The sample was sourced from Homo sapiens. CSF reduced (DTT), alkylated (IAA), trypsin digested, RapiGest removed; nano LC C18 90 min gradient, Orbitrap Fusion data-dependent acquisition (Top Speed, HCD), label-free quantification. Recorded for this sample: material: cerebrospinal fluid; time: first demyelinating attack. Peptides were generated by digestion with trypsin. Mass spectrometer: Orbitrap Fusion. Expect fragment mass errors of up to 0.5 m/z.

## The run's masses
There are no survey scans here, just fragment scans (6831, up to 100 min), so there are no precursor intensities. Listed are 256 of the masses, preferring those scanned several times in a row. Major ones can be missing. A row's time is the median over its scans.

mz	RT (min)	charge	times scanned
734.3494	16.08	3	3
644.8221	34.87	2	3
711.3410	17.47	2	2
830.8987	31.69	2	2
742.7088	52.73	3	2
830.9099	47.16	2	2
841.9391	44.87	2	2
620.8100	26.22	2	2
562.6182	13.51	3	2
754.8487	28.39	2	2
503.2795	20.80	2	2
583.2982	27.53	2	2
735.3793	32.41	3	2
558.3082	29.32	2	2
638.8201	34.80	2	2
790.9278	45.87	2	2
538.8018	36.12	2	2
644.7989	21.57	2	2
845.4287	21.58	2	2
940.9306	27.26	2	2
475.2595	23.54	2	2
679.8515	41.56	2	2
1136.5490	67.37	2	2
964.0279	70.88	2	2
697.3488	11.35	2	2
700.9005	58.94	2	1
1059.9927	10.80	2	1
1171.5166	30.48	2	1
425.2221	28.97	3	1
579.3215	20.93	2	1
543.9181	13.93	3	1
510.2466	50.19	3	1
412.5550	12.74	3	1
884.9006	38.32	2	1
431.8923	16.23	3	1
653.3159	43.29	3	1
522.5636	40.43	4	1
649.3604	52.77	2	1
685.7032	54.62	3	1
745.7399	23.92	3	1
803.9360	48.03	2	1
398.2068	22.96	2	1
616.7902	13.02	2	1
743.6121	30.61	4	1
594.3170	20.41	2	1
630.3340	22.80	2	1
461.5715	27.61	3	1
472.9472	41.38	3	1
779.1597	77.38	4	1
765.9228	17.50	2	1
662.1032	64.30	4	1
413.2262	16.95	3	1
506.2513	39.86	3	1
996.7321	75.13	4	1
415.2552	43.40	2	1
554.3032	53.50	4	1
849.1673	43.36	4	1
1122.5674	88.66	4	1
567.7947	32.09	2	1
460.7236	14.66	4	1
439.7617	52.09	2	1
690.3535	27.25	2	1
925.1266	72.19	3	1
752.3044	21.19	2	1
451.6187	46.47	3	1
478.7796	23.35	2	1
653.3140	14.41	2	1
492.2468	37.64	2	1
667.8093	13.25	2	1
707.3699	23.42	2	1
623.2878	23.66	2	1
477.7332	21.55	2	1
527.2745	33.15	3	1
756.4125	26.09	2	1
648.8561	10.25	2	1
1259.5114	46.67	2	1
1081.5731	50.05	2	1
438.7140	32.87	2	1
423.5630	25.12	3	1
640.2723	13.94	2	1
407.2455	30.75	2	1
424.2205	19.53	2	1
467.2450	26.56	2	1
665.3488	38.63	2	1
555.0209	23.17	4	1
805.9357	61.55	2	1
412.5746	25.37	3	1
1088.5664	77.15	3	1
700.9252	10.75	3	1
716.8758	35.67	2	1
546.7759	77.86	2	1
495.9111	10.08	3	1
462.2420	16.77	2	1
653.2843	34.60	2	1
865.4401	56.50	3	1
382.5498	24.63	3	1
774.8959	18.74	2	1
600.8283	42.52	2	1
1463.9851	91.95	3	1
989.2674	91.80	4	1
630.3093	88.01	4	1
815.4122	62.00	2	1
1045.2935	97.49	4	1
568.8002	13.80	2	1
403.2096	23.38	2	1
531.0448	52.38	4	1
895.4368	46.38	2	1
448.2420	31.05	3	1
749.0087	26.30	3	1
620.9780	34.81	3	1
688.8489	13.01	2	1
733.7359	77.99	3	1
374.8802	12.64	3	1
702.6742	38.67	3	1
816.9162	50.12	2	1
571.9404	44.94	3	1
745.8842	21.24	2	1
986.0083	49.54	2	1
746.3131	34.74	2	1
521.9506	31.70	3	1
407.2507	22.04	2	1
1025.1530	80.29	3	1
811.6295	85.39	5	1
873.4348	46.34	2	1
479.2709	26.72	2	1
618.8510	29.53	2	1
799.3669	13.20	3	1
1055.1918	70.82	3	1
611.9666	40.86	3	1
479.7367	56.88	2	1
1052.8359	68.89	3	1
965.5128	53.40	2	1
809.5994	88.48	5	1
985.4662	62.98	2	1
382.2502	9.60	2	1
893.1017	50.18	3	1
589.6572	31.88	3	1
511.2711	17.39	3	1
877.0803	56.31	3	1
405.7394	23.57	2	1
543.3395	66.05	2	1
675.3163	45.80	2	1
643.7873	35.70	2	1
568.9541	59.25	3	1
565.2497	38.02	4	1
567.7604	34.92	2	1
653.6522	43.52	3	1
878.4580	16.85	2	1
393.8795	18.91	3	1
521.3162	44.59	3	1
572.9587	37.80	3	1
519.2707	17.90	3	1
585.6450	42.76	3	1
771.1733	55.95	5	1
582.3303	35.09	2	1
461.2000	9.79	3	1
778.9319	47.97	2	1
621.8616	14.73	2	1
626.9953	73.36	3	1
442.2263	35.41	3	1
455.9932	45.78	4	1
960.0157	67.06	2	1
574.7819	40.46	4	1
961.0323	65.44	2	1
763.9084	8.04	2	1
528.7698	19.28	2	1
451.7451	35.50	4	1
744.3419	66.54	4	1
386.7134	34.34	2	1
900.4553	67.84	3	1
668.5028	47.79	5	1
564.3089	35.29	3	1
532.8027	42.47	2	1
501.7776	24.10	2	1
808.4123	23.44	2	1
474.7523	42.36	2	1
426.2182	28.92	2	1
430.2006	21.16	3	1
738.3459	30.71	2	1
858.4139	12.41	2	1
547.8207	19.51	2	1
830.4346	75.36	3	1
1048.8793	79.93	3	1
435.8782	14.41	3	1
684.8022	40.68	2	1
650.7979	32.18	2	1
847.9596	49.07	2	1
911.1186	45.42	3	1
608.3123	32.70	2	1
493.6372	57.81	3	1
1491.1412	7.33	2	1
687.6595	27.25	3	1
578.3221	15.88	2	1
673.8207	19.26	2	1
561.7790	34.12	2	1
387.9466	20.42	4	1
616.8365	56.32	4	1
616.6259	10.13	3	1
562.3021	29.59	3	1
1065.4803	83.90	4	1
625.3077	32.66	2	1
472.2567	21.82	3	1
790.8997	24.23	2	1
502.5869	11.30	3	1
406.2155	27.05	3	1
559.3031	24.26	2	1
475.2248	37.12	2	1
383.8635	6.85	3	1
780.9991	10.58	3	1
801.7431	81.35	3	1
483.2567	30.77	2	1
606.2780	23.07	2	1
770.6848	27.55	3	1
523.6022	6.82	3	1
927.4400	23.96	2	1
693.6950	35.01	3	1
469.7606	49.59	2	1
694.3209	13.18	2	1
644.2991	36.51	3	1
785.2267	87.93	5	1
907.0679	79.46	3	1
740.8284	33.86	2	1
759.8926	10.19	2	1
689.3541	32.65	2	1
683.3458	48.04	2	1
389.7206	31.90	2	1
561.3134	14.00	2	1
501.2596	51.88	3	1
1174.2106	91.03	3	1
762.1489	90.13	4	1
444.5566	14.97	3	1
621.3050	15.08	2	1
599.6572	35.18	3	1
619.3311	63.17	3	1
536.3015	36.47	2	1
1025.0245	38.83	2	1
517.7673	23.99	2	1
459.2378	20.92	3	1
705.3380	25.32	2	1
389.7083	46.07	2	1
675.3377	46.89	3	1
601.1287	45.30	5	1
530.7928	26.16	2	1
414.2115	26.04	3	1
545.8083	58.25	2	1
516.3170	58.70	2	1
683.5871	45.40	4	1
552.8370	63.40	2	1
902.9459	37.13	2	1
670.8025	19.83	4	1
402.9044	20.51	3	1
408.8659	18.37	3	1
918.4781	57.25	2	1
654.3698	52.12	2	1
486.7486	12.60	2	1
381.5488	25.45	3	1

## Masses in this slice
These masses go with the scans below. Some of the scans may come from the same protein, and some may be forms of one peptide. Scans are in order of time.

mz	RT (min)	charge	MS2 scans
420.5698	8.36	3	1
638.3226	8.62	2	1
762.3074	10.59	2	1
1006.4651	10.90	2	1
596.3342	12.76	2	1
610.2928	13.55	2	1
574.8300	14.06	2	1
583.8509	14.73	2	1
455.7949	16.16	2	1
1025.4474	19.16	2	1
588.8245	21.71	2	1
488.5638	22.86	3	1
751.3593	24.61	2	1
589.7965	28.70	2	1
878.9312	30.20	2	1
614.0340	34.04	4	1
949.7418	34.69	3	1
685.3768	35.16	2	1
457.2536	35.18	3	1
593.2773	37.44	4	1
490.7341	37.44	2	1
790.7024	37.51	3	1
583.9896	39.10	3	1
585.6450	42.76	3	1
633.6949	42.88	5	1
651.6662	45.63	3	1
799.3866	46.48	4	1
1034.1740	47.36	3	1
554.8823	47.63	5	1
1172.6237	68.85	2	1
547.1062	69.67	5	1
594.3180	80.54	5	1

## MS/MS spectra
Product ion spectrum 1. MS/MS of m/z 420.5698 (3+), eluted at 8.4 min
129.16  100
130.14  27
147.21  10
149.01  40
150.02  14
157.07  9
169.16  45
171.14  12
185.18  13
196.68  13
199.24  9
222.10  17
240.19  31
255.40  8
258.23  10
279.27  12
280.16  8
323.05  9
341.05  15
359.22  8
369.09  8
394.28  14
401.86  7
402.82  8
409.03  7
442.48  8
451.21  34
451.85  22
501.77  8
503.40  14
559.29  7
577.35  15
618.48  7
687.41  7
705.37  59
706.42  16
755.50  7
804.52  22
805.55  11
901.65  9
Interpreted peaks: {"129.16": "y1-18", "451.21": "y7(2+)", "240.19": "b2-18", "147.21": "y1", "258.23": "b2", "901.65": "y7", "501.77": "y8(2+)", "359.22": "b3", "442.48": "y7-18(2+)"}
Shortlist:
1. QETLRDLEKK, 90%
Source protein: Dynein regulatory complex subunit 7 (DRC7, Q8IY82)

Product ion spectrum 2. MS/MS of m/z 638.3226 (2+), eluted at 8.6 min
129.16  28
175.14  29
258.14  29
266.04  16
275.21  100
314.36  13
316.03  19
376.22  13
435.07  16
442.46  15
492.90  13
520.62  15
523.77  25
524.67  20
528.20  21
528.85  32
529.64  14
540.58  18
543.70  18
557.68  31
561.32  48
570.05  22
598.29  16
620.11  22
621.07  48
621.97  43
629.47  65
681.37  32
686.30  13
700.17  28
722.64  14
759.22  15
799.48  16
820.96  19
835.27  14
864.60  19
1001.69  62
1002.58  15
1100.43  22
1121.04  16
Interpreted peaks: {"275.21": "b2", "629.47": "precursor-18(2+)", "1001.69": "y8", "175.14": "y1", "570.05": "y9(2+)", "799.48": "y6", "1002.58": "y8 iso1", "376.22": "b3", "686.30": "y5"}
Shortlist:
1. HHTTLITC[Carbamidomethyl]HR, 99%
Source protein: Transmembrane protein 132A (TMEM132A, Q24JP5)

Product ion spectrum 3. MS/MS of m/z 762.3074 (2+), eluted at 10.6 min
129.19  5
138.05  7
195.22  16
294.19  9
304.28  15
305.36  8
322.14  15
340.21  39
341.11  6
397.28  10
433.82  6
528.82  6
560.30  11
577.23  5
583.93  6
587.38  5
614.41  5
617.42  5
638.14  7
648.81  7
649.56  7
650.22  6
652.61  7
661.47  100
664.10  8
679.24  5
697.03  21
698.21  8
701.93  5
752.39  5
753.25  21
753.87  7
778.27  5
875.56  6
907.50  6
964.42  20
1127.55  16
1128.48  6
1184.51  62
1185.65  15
Interpreted peaks: {"661.47": "y11(2+)", "1184.51": "y10", "340.21": "b3", "697.03": "y12(2+)", "753.25": "precursor-18(2+)", "964.42": "y8", "1127.55": "y9", "1185.65": "y10 iso1", "304.28": "y2", "322.14": "b3-18", "560.30": "b5", "397.28": "b4", "1128.48": "y9 iso1", "875.56": "b8", "583.93": "y10-18(2+)", "907.50": "y7", "617.42": "b6", "778.27": "y6"}
Shortlist:
1. MAHGYGEESEEER, 99%
Source protein: Secretogranin-1 (CHGB, P05060)

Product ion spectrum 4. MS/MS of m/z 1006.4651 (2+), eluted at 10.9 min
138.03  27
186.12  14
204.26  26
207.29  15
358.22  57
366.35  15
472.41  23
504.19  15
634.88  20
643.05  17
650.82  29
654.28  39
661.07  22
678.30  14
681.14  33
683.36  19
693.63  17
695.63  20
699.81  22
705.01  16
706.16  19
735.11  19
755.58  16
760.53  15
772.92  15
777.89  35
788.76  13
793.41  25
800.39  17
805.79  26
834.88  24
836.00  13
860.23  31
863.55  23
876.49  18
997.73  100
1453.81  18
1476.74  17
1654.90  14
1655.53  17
Interpreted peaks: {"997.73": "precursor-18(2+)", "358.22": "y4", "860.23": "y17(2+)", "204.26": "y2", "793.41": "b7", "863.55": "b8-17", "472.41": "y5", "1453.81": "b13", "876.49": "b16(2+)", "1654.90": "b15", "678.30": "b6", "186.12": "y2-18", "788.76": "y15(2+)"}
Shortlist:
1. EYGSLKDSTKDDNSNPGGK, 99%
Source protein: Secretogranin-3 (SCG3, Q8WXD2)

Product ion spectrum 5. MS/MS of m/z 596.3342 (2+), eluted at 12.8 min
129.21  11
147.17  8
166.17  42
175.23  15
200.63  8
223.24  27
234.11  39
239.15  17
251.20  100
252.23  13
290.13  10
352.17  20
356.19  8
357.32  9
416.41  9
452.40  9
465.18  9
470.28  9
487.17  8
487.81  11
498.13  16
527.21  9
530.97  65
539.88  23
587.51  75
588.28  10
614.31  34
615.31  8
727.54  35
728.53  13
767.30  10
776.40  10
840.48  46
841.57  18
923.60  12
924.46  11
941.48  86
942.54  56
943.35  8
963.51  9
Interpreted peaks: {"251.20": "b2", "941.48": "y8", "587.51": "precursor-18(2+)", "530.97": "y9-18(2+)", "942.54": "y8 iso1", "840.48": "y7", "727.54": "y6", "614.31": "y5", "223.24": "a2", "539.88": "y9(2+)", "352.17": "b3", "841.57": "y7 iso1", "175.23": "y1", "728.53": "y6 iso1", "923.60": "y8-18", "527.21": "y4", "465.18": "b4", "615.31": "y5 iso1"}
Shortlist:
1. IHTILSNTHR, 99%
Source protein: Plexin domain-containing protein 1 (PLXDC1, Q8IUK5)

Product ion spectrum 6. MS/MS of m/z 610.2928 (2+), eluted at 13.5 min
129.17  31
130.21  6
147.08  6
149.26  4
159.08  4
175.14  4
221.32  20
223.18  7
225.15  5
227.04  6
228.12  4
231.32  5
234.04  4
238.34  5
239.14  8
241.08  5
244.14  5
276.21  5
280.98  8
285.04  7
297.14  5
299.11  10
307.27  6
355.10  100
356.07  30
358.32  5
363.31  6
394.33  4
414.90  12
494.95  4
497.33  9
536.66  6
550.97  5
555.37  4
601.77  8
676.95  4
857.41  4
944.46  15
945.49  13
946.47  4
Interpreted peaks: {"129.17": "y1-18", "944.46": "y8", "307.27": "y2", "363.31": "b3", "147.08": "y1", "276.21": "b2", "857.41": "y7", "394.33": "y3"}
Shortlist:
1. FKSSQFTSC[Carbamidomethyl]K, 99%
Source protein: Spondin-1 (SPON1, Q9HCB6)

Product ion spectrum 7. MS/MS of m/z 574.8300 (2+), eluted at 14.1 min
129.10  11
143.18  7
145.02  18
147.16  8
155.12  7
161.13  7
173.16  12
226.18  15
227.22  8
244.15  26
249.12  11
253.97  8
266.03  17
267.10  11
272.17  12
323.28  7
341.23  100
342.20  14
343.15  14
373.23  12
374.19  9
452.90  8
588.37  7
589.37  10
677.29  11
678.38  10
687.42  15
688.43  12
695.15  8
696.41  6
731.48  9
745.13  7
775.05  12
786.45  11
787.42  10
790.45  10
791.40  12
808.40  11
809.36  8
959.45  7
Interpreted peaks: {"341.23": "y3", "244.15": "y2", "266.03": "b2", "226.18": "y2-18", "791.40": "b7-17", "677.29": "b6-18", "129.10": "y1-18", "808.40": "b7", "249.12": "b2-17", "790.45": "b7-18", "147.16": "y1", "695.15": "b6", "323.28": "y3-18"}
Shortlist:
1. HQQTVTIPPK, 75%
Source protein: Complement C3 (C3, P01024), if the peptide is right

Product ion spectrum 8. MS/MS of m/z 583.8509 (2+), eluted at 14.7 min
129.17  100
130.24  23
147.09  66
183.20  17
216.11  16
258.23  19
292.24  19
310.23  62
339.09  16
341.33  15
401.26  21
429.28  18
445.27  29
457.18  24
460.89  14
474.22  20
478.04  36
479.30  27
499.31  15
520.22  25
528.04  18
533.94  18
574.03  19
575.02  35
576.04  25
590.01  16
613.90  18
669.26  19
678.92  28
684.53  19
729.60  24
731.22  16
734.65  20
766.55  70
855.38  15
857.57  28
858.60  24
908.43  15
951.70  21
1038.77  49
Interpreted peaks: {"129.17": "y1-18", "766.55": "y6", "147.09": "y1", "310.23": "y2", "1038.77": "y9", "575.02": "precursor-18(2+)", "857.57": "b8", "951.70": "y8", "401.26": "b4", "292.24": "y2-18", "669.26": "y5", "216.11": "b2"}
Shortlist:
1. KSGKPVFIYK, 99%
Source protein: Receptor-type tyrosine-protein phosphatase R (PTPRR, Q15256)

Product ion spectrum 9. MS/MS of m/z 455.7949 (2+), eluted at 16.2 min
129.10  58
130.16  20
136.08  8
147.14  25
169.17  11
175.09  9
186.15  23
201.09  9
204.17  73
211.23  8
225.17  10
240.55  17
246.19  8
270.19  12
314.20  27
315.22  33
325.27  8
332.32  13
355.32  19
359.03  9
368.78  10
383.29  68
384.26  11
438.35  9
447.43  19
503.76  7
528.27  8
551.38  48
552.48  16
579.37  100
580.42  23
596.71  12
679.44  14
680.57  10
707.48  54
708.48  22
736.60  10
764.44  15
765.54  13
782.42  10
Interpreted peaks: {"579.37": "b5", "204.17": "y2", "383.29": "b3", "129.10": "a1", "707.48": "b6", "315.22": "y3-17", "314.20": "y3-18", "147.14": "y1", "580.42": "b5 iso1", "186.15": "y2-18", "708.48": "b6 iso1", "355.32": "a3", "764.44": "b7", "679.44": "a6", "332.32": "y3", "270.19": "b2", "384.26": "b3 iso1", "528.27": "y5"}
Shortlist:
1. RLLPVQGK, 99%
Source protein: Beta-galactoside alpha-2,6-sialyltransferase 2 (ST6GAL2, Q96JF0)

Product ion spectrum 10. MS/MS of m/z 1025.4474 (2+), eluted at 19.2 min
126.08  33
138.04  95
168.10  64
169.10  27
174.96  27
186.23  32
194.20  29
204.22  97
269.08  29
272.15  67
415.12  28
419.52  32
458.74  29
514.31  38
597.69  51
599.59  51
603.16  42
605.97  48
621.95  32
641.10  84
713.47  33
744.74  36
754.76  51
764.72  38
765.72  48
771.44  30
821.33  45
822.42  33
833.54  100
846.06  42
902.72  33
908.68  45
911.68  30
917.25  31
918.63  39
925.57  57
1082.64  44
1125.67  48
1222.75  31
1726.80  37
Interpreted peaks: {"641.10": "b6", "272.15": "y2", "174.96": "y1"}
Shortlist:
1. SYSESSSTSSSESLNSSAPR, 60%
Source protein: Protein HEG homolog 1 (HEG1, Q9ULI3), if the peptide is right

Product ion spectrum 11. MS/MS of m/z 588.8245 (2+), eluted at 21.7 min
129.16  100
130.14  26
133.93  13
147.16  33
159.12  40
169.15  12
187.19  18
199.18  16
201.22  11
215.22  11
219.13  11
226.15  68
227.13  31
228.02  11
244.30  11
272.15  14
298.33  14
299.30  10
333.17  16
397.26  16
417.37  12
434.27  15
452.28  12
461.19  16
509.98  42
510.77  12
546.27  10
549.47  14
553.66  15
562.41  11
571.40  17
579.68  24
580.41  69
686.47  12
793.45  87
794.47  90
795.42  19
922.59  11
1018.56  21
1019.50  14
Interpreted peaks: {"129.16": "y1-18", "793.45": "y6", "509.98": "y8(2+)", "147.16": "y1", "579.68": "precursor-18(2+)", "1018.56": "y8", "333.17": "y2", "397.26": "y6(2+)", "461.19": "y7(2+)", "434.27": "y3", "1019.50": "y8 iso1", "562.41": "b6-18"}
Shortlist:
1. ASPKPVYTWK, 99%
Source protein: Contactin-4 (CNTN4, Q8IWV2)

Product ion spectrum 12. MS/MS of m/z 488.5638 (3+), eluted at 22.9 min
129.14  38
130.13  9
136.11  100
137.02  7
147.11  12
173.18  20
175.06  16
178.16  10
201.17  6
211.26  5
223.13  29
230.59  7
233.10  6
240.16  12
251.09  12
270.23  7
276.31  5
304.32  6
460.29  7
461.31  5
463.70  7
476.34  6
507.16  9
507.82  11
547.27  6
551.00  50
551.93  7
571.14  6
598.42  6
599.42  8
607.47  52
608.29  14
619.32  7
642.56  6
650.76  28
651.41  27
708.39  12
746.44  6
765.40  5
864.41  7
Interpreted peaks: {"136.11": "Y immonium", "607.47": "y10(2+)", "551.00": "y9(2+)", "223.13": "a2", "650.76": "y11(2+)", "175.06": "y1", "251.09": "b2", "507.16": "y8(2+)", "230.59": "y3(2+)", "463.70": "y7(2+)", "460.29": "y3", "233.10": "b2-18", "598.42": "y10-18(2+)", "304.32": "y2"}
Shortlist:
1. YSLSSYTSDRER, 99%
Source protein: Protocadherin alpha-C2 (PCDHAC2, Q9Y5I4)

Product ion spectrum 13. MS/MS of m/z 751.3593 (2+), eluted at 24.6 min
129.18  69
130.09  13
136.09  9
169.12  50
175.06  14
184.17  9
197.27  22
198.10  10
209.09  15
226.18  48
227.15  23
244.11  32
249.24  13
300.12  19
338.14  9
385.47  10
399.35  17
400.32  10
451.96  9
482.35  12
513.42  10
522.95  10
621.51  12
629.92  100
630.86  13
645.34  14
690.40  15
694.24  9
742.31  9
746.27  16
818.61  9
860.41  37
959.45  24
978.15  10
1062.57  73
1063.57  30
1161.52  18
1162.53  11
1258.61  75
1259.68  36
Interpreted peaks: {"629.92": "y11(2+)", "1258.61": "y11", "1062.57": "y9", "226.18": "b2-18", "860.41": "y7", "1259.68": "y11 iso1", "244.11": "b2", "1063.57": "y9 iso1", "959.45": "y8", "1161.52": "y10", "746.27": "y6", "645.34": "y5", "175.06": "y1", "482.35": "y4", "1162.53": "y10 iso1", "522.95": "y9-18(2+)", "338.14": "y2", "136.09": "Y immonium", "742.31": "precursor-18(2+)"}
Shortlist:
1. DKPVCVNTYGSYR, 99%
Source protein: Cartilage acidic protein 1 (CRTAC1, Q9NQ79)

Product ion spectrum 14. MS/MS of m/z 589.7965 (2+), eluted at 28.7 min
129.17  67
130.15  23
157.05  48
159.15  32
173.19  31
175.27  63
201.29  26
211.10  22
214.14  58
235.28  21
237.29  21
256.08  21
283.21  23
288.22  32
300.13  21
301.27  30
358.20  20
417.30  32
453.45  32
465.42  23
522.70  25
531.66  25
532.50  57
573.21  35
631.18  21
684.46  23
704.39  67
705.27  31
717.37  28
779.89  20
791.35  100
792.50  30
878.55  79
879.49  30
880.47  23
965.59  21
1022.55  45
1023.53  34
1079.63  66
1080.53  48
Interpreted peaks: {"791.35": "y7", "878.55": "y8", "704.39": "y6", "129.17": "a2", "1079.63": "y11", "175.27": "y1", "214.14": "b3", "532.50": "y4", "1080.53": "y11 iso1", "157.05": "b2", "1022.55": "y10", "1023.53": "y10 iso1", "288.22": "y2", "705.27": "y6 iso1", "792.50": "y7 iso1", "879.49": "y8 iso1", "301.27": "b4", "283.21": "b4-18", "965.59": "y9"}
Shortlist:
1. VGGSSSGDLMIR, 99%
Source protein: Contactin-3 (CNTN3, Q9P232)

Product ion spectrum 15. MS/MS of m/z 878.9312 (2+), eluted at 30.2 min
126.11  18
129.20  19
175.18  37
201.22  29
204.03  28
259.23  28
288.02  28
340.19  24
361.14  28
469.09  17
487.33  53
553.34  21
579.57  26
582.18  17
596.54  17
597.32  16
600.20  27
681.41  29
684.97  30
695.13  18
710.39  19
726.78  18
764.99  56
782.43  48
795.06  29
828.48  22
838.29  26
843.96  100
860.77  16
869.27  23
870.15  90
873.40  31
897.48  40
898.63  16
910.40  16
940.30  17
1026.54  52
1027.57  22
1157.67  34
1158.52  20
Interpreted peaks: {"870.15": "precursor-18(2+)", "764.99": "y12(2+)", "487.33": "b4", "1026.54": "y8", "782.43": "y6", "897.48": "y7", "175.18": "y1", "1157.67": "y9", "681.41": "y5", "201.22": "a2", "288.02": "y2", "600.20": "b5", "579.57": "y9(2+)", "340.19": "b3-18", "1027.57": "y8 iso1", "553.34": "y4", "1158.52": "y9 iso1", "582.18": "b5-18", "469.09": "b4-18", "898.63": "y7 iso1"}
Shortlist:
1. EVEELMEDTQHKLR, 99%
Source protein: Dickkopf-related protein 3 (DKK3, Q9UBP4)

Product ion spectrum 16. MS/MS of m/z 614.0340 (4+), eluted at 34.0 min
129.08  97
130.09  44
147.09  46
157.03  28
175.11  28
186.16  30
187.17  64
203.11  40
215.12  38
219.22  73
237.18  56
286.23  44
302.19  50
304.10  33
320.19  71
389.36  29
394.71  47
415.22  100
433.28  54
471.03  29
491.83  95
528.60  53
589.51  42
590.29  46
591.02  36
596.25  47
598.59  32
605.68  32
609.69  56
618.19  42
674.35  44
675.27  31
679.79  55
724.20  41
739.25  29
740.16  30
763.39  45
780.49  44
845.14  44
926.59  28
Interpreted peaks: {"609.69": "precursor-18(4+)", "679.79": "y17(3+)", "845.14": "y14(2+)", "674.35": "y11(2+)", "780.49": "y13(2+)", "618.19": "y5", "724.20": "y12(2+)", "203.11": "b2", "304.10": "b3", "175.11": "y1", "157.03": "y1-18", "926.59": "y15(2+)"}
Shortlist:
1. SDTIANYELVYKDGEHGEEQR, 99%
Source protein: Receptor-type tyrosine-protein phosphatase delta (PTPRD, P23468)

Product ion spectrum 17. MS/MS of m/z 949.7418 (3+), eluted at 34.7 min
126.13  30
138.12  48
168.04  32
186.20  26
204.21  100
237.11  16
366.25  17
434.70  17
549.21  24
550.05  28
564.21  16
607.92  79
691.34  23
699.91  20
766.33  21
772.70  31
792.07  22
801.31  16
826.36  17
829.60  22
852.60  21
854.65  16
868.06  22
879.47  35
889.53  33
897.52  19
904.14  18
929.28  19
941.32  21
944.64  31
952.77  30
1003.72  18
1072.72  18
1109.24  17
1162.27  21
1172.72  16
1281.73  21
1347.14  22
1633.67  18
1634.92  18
Interpreted peaks: {"607.92": "b11(2+)", "772.70": "b14(2+)", "186.20": "a2", "766.33": "b7-18", "1072.72": "b20(2+)", "1003.72": "y18(2+)", "904.14": "y8", "1633.67": "y15", "1172.72": "b22(2+)"}
Shortlist:
1. RGGEERVGEEDEEAAEAEAEAEEAER, 90%
Source protein: Neurosecretory protein VGF (VGF, O15240)

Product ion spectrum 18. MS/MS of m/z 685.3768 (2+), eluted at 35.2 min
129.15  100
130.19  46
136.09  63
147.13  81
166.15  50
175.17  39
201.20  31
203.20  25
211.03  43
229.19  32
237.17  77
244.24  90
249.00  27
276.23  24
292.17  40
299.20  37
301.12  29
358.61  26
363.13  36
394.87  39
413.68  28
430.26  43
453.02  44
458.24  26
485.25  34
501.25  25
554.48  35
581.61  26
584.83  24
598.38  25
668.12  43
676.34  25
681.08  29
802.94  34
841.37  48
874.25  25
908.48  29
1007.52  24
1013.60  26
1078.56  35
Interpreted peaks: {"129.15": "y1-18", "244.24": "y2", "147.13": "y1", "136.09": "Y immonium", "841.37": "y7", "430.26": "b4", "229.19": "b2", "201.20": "a2", "1013.60": "b9", "501.25": "a5", "676.34": "precursor-18(2+)"}
Shortlist:
1. LDNSVAIHYIPK, 80%
2. NEIKNPEIREK, 10%
The fragments do not clearly separate these candidates.
Source protein: Transmembrane protein 132D (TMEM132D, Q14C87), if the peptide is right

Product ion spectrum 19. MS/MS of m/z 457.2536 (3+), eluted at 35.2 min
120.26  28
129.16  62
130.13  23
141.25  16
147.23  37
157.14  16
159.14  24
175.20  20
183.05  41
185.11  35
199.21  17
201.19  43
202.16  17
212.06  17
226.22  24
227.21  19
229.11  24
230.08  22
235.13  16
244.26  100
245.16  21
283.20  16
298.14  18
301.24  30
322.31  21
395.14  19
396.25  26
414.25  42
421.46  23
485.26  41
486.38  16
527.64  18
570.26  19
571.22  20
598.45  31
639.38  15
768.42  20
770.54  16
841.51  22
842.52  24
Interpreted peaks: {"244.26": "y2", "129.16": "y1-18", "201.19": "a2", "147.23": "y1", "226.22": "y2-18", "229.11": "b2", "421.46": "y7(2+)", "841.51": "y7", "571.22": "y10(2+)", "770.54": "y6", "639.38": "y5-18"}
Shortlist:
1. LDNSVAIHYIPK, 90%
Source protein: Transmembrane protein 132D (TMEM132D, Q14C87)

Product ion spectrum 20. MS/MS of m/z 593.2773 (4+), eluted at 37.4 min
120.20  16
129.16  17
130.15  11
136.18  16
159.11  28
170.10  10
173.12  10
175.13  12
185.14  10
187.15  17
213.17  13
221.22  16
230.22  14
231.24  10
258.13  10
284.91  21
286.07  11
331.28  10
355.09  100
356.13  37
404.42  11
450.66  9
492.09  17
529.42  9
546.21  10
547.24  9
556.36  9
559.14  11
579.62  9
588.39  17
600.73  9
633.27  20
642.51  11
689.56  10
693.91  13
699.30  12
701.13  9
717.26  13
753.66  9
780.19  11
Interpreted peaks: {"159.11": "W immonium", "633.27": "y6", "120.20": "F immonium", "230.22": "y4(2+) or a2", "175.13": "y1", "780.19": "y7", "546.21": "y5", "258.13": "b2", "331.28": "y3"}
Shortlist:
1. WAQSQDGFEHKEFFSSQVGR, 90%
Source protein: Beta-galactoside alpha-2,6-sialyltransferase 2 (ST6GAL2, Q96JF0)

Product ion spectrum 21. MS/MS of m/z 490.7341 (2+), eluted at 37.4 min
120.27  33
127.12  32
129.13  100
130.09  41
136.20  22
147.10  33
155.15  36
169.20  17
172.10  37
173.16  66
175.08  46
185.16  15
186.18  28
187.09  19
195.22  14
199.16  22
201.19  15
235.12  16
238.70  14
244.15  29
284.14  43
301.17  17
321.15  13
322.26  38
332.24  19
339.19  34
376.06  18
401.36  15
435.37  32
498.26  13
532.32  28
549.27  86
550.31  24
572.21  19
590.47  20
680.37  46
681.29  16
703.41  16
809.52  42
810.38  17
Interpreted peaks: {"549.27": "y4", "175.08": "y1", "680.37": "y5", "284.14": "b3-17", "809.52": "y6", "322.26": "y2", "172.10": "b2", "155.15": "b2-17", "120.27": "F immonium", "435.37": "y3", "532.32": "y4-17", "550.31": "y4 iso1", "301.17": "b3", "810.38": "y6 iso1", "681.29": "y5 iso1"}
Shortlist:
1. GNEMNLFR, 98%
Source protein: Protocadherin-10 (PCDH10, Q9P2E7)

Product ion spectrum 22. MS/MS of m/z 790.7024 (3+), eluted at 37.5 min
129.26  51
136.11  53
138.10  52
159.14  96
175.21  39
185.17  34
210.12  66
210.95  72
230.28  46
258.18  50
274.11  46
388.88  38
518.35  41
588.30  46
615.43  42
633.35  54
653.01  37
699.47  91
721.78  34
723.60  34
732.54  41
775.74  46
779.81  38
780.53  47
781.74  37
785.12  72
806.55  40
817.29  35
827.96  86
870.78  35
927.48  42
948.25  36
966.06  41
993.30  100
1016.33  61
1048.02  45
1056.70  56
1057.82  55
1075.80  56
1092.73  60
Same neutral mass as scan 20, at another charge and at about the same time. Shared peaks include that scan's b2, y1, y6 and y7.
Interpreted peaks: {"993.30": "y17(2+)", "159.14": "W immonium", "827.96": "y14(2+)", "785.12": "precursor-18(3+)", "1092.73": "y19(2+)", "1056.70": "y9", "633.35": "y6", "258.18": "b2", "780.53": "y7", "230.28": "y4(2+) or a2", "927.48": "y8", "175.21": "y1"}
Shortlist:
1. WAQSQDGFEHKEFFSSQVGR, 99%
Source protein: Beta-galactoside alpha-2,6-sialyltransferase 2 (ST6GAL2, Q96JF0)

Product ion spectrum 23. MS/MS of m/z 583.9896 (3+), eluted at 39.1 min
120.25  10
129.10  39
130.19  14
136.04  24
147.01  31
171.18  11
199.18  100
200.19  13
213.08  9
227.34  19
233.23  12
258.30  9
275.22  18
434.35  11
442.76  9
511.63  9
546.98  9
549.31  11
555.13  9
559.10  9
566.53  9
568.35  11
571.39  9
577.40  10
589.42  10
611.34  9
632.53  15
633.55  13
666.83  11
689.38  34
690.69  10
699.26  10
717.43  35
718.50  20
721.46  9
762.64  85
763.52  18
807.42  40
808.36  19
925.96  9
Interpreted peaks: {"199.18": "a2", "762.64": "y12(2+)", "129.10": "y1-18", "717.43": "y6", "147.01": "y1", "718.50": "y6 iso1", "227.34": "b2", "275.22": "y2", "632.53": "y10(2+)", "120.25": "F immonium", "559.10": "y9(2+)"}
Shortlist:
1. LIFLFRQDPSEEKK, 90%
Source protein: Calsyntenin-1 (CLSTN1, O94985)

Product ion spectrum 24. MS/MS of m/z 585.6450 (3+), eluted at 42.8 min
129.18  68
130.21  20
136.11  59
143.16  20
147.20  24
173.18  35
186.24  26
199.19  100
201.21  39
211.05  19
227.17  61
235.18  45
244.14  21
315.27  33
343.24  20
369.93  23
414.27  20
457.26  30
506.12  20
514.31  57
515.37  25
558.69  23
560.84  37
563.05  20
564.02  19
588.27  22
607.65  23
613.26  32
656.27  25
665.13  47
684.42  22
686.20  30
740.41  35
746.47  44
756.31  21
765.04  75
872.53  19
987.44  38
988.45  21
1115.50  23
Interpreted peaks: {"199.19": "a2", "765.04": "y13(2+)", "227.17": "b2", "665.13": "y11(2+)", "987.44": "y8", "457.26": "y4", "686.20": "y6", "656.27": "y11-17(2+) or y11-18(2+)", "1115.50": "y9", "558.69": "y9(2+)", "607.65": "y10(2+)", "988.45": "y8 iso1", "756.31": "y13-17(2+) or y13-18(2+)", "343.24": "y3", "872.53": "y7"}
Shortlist:
1. LLTVNVKDWNDNAPR, 99%
Source protein: Protocadherin Fat 2 (FAT2, Q9NYQ8)

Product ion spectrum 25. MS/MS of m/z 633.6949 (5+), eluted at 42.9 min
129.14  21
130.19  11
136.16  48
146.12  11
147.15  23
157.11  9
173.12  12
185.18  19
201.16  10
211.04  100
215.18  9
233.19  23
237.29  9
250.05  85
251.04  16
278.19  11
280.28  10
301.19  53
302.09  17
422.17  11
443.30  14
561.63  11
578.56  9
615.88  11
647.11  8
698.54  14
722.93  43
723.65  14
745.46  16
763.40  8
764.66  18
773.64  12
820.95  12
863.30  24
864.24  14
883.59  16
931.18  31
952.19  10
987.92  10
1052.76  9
Interpreted peaks: {"250.05": "a2", "301.19": "y3", "136.16": "Y immonium", "931.18": "y25(3+)", "147.15": "y1", "129.14": "y1-18", "883.59": "y16(2+)", "443.30": "y8(2+)", "773.64": "y14(2+)", "278.19": "b2", "615.88": "y11(2+)", "987.92": "y18(2+) or b26(3+)", "952.19": "y17(2+)"}
Shortlist:
1. NYPSLELDKMAHGYGEESEEERGLEPGK, 99%
Source protein: Secretogranin-1 (CHGB, P05060)

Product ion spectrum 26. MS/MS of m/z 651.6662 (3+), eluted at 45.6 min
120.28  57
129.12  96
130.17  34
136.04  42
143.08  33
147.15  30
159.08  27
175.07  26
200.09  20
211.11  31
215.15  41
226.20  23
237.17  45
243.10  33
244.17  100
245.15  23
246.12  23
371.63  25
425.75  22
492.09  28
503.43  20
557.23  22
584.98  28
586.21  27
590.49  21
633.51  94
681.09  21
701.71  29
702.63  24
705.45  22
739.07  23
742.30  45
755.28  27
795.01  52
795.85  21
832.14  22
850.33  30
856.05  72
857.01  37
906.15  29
Interpreted peaks: {"856.05": "y15(2+)", "742.30": "y6 or b6", "215.15": "a2", "243.10": "b2", "492.09": "y9(2+)", "159.08": "W immonium", "175.07": "y1", "371.63": "b6(2+) or y6(2+)", "246.12": "y2"}
Shortlist:
1. LEVEDRDLPGSPNWVAR, 90%
Source protein: Cadherin-15 (CDH15, P55291)

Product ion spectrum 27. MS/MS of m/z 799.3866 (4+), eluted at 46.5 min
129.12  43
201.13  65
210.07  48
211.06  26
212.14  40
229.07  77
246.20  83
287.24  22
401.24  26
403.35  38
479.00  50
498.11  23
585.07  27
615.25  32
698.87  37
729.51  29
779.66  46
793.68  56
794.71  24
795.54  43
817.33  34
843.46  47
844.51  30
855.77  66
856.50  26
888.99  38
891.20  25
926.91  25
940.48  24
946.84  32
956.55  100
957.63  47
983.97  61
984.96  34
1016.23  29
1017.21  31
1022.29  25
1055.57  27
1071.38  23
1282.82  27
Interpreted peaks: {"956.55": "y8", "246.20": "b2", "229.07": "b2-17", "855.77": "y23(3+)", "983.97": "y27(3+)", "479.00": "y8(2+)", "957.63": "y8 iso1", "843.46": "y7", "779.66": "y21(3+)", "129.12": "y1-18", "403.35": "y3", "698.87": "y13(2+)", "817.33": "y22(3+)", "615.25": "y5", "1017.21": "y18(2+)", "844.51": "y7 iso1", "729.51": "y6", "1055.57": "y9", "1282.82": "y11 or y23(2+)", "585.07": "y10(2+)", "1022.29": "y28(3+)", "926.91": "y25(3+)", "891.20": "b16-18(2+)"}
Shortlist:
1. MNNGDVDLTSDRYSMVGGNLVINNPDKQK, 99%
Source protein: Contactin-1 (CNTN1, Q12860)

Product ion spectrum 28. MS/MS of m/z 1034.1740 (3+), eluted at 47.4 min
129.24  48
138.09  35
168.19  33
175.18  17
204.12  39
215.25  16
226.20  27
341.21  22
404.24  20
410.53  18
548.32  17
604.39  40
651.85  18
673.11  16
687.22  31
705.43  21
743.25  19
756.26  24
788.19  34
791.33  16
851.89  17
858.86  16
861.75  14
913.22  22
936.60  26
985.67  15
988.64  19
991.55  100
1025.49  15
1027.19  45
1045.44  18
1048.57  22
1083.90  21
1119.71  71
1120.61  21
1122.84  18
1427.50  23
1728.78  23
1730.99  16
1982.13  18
Interpreted peaks: {"991.55": "y18(2+)", "1119.71": "b10", "1027.19": "y19(2+)", "604.39": "y5", "788.19": "b7", "687.22": "b13(2+)", "1728.78": "y15", "1048.57": "b9", "1083.90": "y20(2+)", "404.24": "y3", "1982.13": "y18", "548.32": "y14(3+)", "175.18": "y1"}
Shortlist:
1. KLSENTDFLAPGVSSFTDSNQ[Deamidated]QESITKR, 60%
2. KLSENTDFLAPGVSSFTDSN[Deamidated]QQESITKR, 15%
3. KLSENTDFLAPGVSSFTDSNQQ[Deamidated]ESITKR, 10%
Positional isomers that this scan does not fully resolve.
Source protein: SPARC-like protein 1 (SPARCL1, Q14515), if the peptide is right

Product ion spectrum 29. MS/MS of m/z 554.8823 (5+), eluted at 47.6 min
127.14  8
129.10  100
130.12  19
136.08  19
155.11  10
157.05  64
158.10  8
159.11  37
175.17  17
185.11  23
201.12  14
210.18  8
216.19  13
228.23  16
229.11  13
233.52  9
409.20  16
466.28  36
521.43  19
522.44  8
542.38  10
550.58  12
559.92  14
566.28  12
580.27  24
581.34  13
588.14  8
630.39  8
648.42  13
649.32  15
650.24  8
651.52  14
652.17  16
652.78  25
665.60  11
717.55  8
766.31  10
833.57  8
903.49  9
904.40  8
Interpreted peaks: {"129.10": "a2", "157.05": "b2", "159.11": "W immonium", "466.28": "y4", "580.27": "y5", "136.08": "Y immonium", "175.17": "y1", "228.23": "b3", "409.20": "y3", "766.31": "y6", "210.18": "b3-18"}
Shortlist:
1. GVALADFNRDGKVDIVYGNWNGPHR, 90%
Source protein: Cartilage acidic protein 1 (CRTAC1, Q9NQ79)

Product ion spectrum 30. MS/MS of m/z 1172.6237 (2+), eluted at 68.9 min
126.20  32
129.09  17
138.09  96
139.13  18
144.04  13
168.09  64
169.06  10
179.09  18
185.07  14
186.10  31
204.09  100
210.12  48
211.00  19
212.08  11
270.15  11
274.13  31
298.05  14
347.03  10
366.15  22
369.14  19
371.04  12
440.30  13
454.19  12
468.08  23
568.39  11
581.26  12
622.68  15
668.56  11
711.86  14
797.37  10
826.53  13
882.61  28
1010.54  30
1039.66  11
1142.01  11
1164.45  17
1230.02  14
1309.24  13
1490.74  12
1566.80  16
Interpreted peaks: {"1010.54": "y18(2+)", "882.61": "y15(2+)", "1164.45": "precursor-17(2+)", "298.05": "a3", "826.53": "a9", "454.19": "a5", "581.26": "b6", "1490.74": "y12", "668.56": "b7", "1039.66": "y8"}
Shortlist:
1. IPDGVVSVSPKEPFTISVWMR, 90%
Source protein: Calsyntenin-1 (CLSTN1, O94985)

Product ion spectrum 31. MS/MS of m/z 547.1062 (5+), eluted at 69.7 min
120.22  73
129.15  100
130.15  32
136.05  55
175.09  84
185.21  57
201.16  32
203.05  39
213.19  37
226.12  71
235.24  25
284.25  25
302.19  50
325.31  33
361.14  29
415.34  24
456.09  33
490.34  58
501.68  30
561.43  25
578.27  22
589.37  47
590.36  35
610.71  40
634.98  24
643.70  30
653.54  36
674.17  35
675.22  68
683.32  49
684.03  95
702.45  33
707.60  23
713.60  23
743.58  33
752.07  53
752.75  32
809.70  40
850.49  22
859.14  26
Interpreted peaks: {"684.03": "b12(2+)", "175.09": "y1 or a2", "120.22": "F immonium", "675.22": "b6", "136.05": "Y immonium", "752.07": "y11(2+)", "302.19": "b3", "610.71": "y14(3+)", "809.70": "y12(2+)", "203.05": "b2", "501.68": "y11(3+)", "643.70": "y15(3+)", "859.14": "y13(2+)", "561.43": "y8(2+)", "284.25": "b3-18", "634.98": "y9(2+)", "415.34": "b4", "578.27": "b5"}
Shortlist:
1. MAVLYPQVIVDHPFFFLIRNRR, 99%
Source protein: Neuroserpin (SERPINI1, Q99574)

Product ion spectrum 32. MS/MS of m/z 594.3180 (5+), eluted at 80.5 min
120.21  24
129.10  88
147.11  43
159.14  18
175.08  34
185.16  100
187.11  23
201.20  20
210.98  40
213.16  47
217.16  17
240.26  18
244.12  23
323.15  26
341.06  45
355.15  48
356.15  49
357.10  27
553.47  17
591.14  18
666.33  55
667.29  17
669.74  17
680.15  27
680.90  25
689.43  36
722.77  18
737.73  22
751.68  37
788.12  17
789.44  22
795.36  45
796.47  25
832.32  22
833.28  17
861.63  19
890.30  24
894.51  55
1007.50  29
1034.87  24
Interpreted peaks: {"185.16": "a2", "894.51": "y7", "666.33": "y5", "213.16": "b2", "795.36": "y6", "751.68": "y18(3+)", "689.43": "y16(3+) or y11(2+)", "175.08": "y1", "1007.50": "y8", "796.47": "y6 iso1", "890.30": "y22(3+)", "789.44": "y19(3+)", "832.32": "y20(3+)", "159.14": "W immonium", "667.29": "y5 iso1"}
Shortlist:
1. VLSSSEISVHWEHVLEKIVESYQIR, 99%
Source protein: Contactin-1 (CNTN1, Q12860)

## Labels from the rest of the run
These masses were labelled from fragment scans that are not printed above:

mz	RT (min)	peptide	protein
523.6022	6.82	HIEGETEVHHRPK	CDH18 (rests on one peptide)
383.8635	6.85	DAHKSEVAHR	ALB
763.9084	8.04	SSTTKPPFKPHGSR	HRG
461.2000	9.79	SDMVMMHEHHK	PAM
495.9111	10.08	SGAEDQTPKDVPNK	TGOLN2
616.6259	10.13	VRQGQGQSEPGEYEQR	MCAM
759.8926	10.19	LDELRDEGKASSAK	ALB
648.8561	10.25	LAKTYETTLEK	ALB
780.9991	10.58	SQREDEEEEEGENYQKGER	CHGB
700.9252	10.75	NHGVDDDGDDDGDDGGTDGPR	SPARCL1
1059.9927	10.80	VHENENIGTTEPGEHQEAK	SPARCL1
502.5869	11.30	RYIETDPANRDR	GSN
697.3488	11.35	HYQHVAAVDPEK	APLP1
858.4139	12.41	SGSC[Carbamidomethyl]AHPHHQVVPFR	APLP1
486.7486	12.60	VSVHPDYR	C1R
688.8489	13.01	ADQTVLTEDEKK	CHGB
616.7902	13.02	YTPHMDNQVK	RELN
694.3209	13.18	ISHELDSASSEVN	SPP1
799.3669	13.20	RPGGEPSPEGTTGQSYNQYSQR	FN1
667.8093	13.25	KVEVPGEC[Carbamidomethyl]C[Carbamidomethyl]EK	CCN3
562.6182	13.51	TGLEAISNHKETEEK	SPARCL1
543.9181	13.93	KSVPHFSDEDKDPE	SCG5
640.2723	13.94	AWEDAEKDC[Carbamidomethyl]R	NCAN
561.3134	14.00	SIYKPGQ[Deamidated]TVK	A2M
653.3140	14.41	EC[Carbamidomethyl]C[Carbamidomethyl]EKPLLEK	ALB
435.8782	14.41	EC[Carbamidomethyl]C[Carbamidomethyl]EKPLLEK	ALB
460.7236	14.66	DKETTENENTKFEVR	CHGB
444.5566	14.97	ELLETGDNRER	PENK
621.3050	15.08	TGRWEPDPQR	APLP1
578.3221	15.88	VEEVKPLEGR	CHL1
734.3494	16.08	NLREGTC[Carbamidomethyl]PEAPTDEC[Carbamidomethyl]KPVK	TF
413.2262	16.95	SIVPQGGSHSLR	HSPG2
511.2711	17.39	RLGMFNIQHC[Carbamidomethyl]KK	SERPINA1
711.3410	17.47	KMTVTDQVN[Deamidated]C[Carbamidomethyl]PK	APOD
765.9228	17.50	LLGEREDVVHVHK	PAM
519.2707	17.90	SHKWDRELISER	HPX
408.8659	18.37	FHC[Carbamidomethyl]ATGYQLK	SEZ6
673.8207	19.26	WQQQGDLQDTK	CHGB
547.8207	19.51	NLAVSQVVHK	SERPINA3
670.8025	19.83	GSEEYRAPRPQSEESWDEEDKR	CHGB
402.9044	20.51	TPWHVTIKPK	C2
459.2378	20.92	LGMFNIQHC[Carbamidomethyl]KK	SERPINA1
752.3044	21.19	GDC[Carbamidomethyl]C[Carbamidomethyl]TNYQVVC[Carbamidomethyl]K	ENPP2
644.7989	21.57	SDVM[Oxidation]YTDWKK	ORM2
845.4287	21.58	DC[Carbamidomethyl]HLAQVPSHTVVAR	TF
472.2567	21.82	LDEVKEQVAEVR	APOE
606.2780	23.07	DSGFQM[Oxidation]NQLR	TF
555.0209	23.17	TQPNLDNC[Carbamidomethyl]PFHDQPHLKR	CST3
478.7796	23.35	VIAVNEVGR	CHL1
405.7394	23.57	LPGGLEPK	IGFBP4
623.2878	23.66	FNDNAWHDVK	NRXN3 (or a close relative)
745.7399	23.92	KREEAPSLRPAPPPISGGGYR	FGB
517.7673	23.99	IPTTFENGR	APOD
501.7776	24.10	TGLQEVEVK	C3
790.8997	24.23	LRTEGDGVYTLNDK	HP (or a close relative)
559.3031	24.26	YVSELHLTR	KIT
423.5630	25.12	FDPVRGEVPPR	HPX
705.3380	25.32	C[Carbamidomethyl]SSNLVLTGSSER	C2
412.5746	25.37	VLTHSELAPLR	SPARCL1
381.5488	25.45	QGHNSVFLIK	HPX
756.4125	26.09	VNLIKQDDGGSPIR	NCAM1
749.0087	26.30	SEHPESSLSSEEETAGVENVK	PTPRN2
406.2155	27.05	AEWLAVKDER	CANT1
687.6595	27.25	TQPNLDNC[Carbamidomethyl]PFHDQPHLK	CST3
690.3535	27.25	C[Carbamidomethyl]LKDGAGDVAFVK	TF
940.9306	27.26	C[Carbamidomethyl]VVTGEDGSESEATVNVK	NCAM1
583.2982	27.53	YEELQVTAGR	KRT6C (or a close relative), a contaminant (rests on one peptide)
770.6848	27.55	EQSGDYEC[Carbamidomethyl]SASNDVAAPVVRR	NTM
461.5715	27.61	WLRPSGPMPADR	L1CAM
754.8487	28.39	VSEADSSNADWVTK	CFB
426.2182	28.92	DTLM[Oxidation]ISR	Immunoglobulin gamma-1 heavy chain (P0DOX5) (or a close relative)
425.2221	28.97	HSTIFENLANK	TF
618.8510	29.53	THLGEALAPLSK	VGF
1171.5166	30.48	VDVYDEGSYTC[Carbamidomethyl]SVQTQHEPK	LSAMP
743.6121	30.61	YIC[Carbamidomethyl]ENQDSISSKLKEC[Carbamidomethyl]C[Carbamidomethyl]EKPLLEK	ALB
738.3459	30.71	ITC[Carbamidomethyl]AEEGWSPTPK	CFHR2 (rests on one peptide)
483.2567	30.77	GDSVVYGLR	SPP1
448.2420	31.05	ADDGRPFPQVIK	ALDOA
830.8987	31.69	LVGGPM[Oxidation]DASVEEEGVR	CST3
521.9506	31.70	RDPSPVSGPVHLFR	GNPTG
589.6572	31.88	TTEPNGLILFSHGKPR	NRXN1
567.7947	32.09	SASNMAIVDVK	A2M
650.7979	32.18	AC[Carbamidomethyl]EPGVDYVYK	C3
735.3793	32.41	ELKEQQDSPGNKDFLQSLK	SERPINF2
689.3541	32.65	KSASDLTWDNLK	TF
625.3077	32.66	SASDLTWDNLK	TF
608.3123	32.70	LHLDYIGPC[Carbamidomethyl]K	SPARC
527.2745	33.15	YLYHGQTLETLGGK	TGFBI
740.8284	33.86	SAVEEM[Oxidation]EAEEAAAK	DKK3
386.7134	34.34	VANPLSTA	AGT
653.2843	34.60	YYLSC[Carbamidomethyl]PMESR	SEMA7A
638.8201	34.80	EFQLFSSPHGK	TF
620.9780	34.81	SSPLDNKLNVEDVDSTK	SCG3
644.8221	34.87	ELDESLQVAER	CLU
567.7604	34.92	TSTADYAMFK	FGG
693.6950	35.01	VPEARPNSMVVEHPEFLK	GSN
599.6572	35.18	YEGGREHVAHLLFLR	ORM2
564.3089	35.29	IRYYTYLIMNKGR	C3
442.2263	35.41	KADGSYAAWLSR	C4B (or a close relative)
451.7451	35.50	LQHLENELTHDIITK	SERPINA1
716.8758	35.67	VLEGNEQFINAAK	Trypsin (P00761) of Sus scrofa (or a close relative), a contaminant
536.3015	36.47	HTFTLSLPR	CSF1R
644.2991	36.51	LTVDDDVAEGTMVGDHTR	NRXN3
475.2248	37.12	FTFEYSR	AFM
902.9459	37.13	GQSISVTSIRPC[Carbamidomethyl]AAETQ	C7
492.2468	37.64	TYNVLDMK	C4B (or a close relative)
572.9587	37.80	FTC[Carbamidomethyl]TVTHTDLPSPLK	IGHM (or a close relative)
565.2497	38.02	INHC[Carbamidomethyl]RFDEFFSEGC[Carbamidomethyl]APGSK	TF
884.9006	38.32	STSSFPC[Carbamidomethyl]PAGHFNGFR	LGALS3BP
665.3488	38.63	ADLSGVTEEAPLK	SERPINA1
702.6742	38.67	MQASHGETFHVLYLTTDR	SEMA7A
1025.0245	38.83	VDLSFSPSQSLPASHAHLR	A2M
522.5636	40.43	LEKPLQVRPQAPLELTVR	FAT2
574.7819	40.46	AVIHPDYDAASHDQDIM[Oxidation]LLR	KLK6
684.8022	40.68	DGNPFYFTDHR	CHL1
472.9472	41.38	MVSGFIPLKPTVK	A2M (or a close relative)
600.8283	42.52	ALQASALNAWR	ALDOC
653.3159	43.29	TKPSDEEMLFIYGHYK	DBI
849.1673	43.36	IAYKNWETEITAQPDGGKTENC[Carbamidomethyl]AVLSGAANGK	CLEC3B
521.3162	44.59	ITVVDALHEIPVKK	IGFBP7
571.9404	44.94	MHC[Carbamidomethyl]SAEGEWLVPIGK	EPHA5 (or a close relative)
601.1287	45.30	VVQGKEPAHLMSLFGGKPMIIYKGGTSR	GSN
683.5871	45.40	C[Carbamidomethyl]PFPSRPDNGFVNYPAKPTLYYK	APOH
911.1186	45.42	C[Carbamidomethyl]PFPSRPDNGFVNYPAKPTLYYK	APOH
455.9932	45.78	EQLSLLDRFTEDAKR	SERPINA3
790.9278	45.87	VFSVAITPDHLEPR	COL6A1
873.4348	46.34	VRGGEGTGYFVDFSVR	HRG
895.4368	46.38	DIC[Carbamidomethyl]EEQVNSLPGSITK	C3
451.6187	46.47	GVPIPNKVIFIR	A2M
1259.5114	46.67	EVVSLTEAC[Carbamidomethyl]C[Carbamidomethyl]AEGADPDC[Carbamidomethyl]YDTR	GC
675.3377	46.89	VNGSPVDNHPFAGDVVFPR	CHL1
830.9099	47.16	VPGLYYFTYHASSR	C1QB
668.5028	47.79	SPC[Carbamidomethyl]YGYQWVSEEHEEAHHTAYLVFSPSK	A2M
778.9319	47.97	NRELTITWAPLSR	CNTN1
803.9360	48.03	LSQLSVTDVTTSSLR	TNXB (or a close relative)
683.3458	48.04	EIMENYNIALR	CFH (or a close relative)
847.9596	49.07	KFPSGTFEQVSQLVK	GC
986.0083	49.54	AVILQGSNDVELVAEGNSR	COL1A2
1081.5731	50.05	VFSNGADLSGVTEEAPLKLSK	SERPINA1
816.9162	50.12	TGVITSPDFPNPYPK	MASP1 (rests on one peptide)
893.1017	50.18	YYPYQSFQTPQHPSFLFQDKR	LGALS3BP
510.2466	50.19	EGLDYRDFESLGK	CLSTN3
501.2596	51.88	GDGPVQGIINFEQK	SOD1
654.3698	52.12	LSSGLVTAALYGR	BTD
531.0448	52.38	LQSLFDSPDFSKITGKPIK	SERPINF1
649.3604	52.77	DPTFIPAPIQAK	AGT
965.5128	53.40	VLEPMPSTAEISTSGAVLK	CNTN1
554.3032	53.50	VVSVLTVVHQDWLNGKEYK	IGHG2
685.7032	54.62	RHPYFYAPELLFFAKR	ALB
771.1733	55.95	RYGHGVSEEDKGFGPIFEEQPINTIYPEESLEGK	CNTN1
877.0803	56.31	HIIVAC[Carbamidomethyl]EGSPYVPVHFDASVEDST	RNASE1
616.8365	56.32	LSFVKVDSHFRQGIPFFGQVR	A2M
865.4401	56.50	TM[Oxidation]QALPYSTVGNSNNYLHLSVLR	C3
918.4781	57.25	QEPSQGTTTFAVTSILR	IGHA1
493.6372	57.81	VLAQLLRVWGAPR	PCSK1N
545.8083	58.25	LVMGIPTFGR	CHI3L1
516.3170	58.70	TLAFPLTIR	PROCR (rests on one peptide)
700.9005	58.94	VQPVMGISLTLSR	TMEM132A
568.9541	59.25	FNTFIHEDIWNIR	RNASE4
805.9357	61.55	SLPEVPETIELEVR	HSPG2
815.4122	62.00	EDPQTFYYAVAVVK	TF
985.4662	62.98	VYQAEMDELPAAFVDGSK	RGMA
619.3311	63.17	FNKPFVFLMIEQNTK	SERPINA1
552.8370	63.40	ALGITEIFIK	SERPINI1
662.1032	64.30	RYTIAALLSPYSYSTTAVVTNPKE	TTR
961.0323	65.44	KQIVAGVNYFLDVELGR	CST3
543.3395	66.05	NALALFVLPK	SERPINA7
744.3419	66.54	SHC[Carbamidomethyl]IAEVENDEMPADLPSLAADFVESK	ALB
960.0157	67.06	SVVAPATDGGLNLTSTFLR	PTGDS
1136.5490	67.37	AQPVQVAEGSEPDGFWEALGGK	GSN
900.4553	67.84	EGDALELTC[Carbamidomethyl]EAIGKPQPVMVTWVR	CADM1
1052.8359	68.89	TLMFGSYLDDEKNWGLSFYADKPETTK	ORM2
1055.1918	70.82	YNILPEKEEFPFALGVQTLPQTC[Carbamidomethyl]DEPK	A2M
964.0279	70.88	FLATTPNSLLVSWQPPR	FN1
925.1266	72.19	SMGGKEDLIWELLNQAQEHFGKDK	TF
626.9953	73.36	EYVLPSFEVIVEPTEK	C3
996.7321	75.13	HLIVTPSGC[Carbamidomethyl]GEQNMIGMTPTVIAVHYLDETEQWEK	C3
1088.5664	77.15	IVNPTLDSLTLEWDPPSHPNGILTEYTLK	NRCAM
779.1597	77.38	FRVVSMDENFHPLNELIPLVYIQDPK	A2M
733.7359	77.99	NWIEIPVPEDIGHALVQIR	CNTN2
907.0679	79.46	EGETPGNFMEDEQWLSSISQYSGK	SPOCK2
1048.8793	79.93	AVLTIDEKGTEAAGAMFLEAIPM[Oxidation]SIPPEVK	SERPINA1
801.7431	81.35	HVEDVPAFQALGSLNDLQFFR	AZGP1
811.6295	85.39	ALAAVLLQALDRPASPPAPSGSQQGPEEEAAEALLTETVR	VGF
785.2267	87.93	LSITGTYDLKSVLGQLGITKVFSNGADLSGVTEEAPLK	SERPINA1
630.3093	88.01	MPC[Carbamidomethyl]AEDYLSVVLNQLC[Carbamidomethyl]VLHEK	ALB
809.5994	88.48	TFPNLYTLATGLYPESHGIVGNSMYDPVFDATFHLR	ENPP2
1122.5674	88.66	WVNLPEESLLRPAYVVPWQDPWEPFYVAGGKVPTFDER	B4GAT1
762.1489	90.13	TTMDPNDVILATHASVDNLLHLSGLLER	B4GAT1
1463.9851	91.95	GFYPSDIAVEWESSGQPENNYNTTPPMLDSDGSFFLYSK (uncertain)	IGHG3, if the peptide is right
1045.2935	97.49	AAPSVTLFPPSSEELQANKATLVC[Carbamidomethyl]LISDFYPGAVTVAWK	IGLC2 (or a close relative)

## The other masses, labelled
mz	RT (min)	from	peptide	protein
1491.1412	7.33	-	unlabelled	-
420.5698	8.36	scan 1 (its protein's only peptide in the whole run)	QETLRDLEKK	DRC7 (rests on one peptide)
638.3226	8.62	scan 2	HHTTLITC[Carbamidomethyl]HR	TMEM132A
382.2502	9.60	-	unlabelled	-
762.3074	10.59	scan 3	MAHGYGEESEEER	CHGB
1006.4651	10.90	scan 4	EYGSLKDSTKDDNSNPGGK	SCG3
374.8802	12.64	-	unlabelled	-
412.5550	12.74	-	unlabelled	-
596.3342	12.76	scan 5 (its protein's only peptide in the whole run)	IHTILSNTHR	PLXDC1 (rests on one peptide)
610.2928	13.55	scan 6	FKSSQFTSC[Carbamidomethyl]K	SPON1
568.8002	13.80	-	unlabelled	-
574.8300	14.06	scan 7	HQQTVTIPPK (uncertain)	C3, if the peptide is right
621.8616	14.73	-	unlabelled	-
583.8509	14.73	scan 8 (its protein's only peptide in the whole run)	KSGKPVFIYK	PTPRR (rests on one peptide)
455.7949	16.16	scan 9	RLLPVQGK	ST6GAL2
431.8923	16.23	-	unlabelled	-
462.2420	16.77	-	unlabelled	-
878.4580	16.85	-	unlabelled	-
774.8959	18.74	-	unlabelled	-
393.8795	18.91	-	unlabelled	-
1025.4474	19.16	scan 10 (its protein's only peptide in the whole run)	SYSESSSTSSSESLNSSAPR (uncertain)	HEG1, if the peptide is right (rests on one peptide)
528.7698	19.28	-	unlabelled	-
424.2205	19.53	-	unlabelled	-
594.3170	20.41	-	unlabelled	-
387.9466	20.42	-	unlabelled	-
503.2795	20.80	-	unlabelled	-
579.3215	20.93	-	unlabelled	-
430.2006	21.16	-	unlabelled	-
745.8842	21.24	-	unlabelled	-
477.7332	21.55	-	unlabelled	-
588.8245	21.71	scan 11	ASPKPVYTWK	CNTN4
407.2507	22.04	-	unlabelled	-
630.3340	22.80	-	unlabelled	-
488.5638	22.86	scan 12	YSLSSYTSDRER	PCDHAC2
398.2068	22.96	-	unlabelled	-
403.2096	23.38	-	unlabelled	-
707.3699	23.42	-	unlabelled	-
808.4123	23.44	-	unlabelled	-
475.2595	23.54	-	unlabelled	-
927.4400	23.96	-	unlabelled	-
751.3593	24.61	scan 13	DKPVCVNTYGSYR	CRTAC1
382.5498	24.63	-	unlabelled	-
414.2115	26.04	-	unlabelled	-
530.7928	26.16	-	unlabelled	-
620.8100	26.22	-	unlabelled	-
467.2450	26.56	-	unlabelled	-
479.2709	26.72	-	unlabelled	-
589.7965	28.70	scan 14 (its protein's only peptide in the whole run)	VGGSSSGDLMIR	CNTN3 (rests on one peptide)
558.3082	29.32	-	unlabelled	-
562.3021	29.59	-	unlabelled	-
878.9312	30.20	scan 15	EVEELMEDTQHKLR	DKK3
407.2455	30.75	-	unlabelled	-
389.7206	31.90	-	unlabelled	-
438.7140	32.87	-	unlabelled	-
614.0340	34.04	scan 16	SDTIANYELVYKDGEHGEEQR	PTPRD
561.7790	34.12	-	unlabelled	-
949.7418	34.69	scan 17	RGGEERVGEEDEEAAEAEAEAEEAER	VGF
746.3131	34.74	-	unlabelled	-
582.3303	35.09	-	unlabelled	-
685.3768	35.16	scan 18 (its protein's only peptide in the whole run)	LDNSVAIHYIPK (uncertain)	TMEM132D, if the peptide is right (rests on one peptide)
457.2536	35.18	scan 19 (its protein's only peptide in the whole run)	LDNSVAIHYIPK	TMEM132D (rests on one peptide)
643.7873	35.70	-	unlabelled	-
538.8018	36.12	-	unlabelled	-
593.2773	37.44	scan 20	WAQSQDGFEHKEFFSSQVGR	ST6GAL2
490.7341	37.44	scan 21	GNEMNLFR	PCDH10
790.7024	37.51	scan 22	WAQSQDGFEHKEFFSSQVGR	ST6GAL2
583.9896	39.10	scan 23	LIFLFRQDPSEEKK	CLSTN1
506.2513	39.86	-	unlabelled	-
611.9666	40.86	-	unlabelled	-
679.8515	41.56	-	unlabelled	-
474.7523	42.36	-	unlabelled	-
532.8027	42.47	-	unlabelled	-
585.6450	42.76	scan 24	LLTVNVKDWNDNAPR	FAT2
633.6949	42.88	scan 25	NYPSLELDKMAHGYGEESEEERGLEPGK	CHGB
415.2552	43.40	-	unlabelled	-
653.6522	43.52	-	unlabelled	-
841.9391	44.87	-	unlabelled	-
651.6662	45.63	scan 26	LEVEDRDLPGSPNWVAR	CDH15
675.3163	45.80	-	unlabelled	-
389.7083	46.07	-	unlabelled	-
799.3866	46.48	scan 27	MNNGDVDLTSDRYSMVGGNLVINNPDKQK	CNTN1
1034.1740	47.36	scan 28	KLSENTDFLAPGVSSFTDSNQ[Deamidated]QESITKR (uncertain)	SPARCL1, if the peptide is right
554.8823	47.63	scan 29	GVALADFNRDGKVDIVYGNWNGPHR	CRTAC1
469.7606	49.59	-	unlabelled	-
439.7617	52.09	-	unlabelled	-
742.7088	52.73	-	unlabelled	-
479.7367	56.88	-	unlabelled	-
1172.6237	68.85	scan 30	IPDGVVSVSPKEPFTISVWMR	CLSTN1
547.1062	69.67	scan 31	MAVLYPQVIVDHPFFFLIRNRR	SERPINI1
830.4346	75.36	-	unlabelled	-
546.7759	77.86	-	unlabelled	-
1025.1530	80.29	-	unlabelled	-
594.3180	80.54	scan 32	VLSSSEISVHWEHVLEKIVESYQIR	CNTN1
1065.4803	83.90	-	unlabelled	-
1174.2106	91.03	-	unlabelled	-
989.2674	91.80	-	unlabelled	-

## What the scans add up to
- Scans 3 and 25: 2 peptides of Secretogranin-1 (CHGB, P05060). These scans cover residues 388-415 of its 677 residues.
- Scans 9, 20 and 22: 2 peptides of Beta-galactoside alpha-2,6-sialyltransferase 2 (ST6GAL2, Q96JF0). These scans cover residues 50-57 and 99-118 of its 529 residues.
- Scans 13 and 29: 2 peptides of Cartilage acidic protein 1 (CRTAC1, Q9NQ79). These scans cover residues 294-318 and 573-585 of its 661 residues.
- Scans 23 and 30: 2 peptides of Calsyntenin-1 (CLSTN1, O94985). These scans cover residues 373-393 and 427-440 of its 981 residues.
- Scans 27 and 32: 2 peptides of Contactin-1 (CNTN1, Q12860). These scans cover residues 79-107 and 819-843 of its 1018 residues.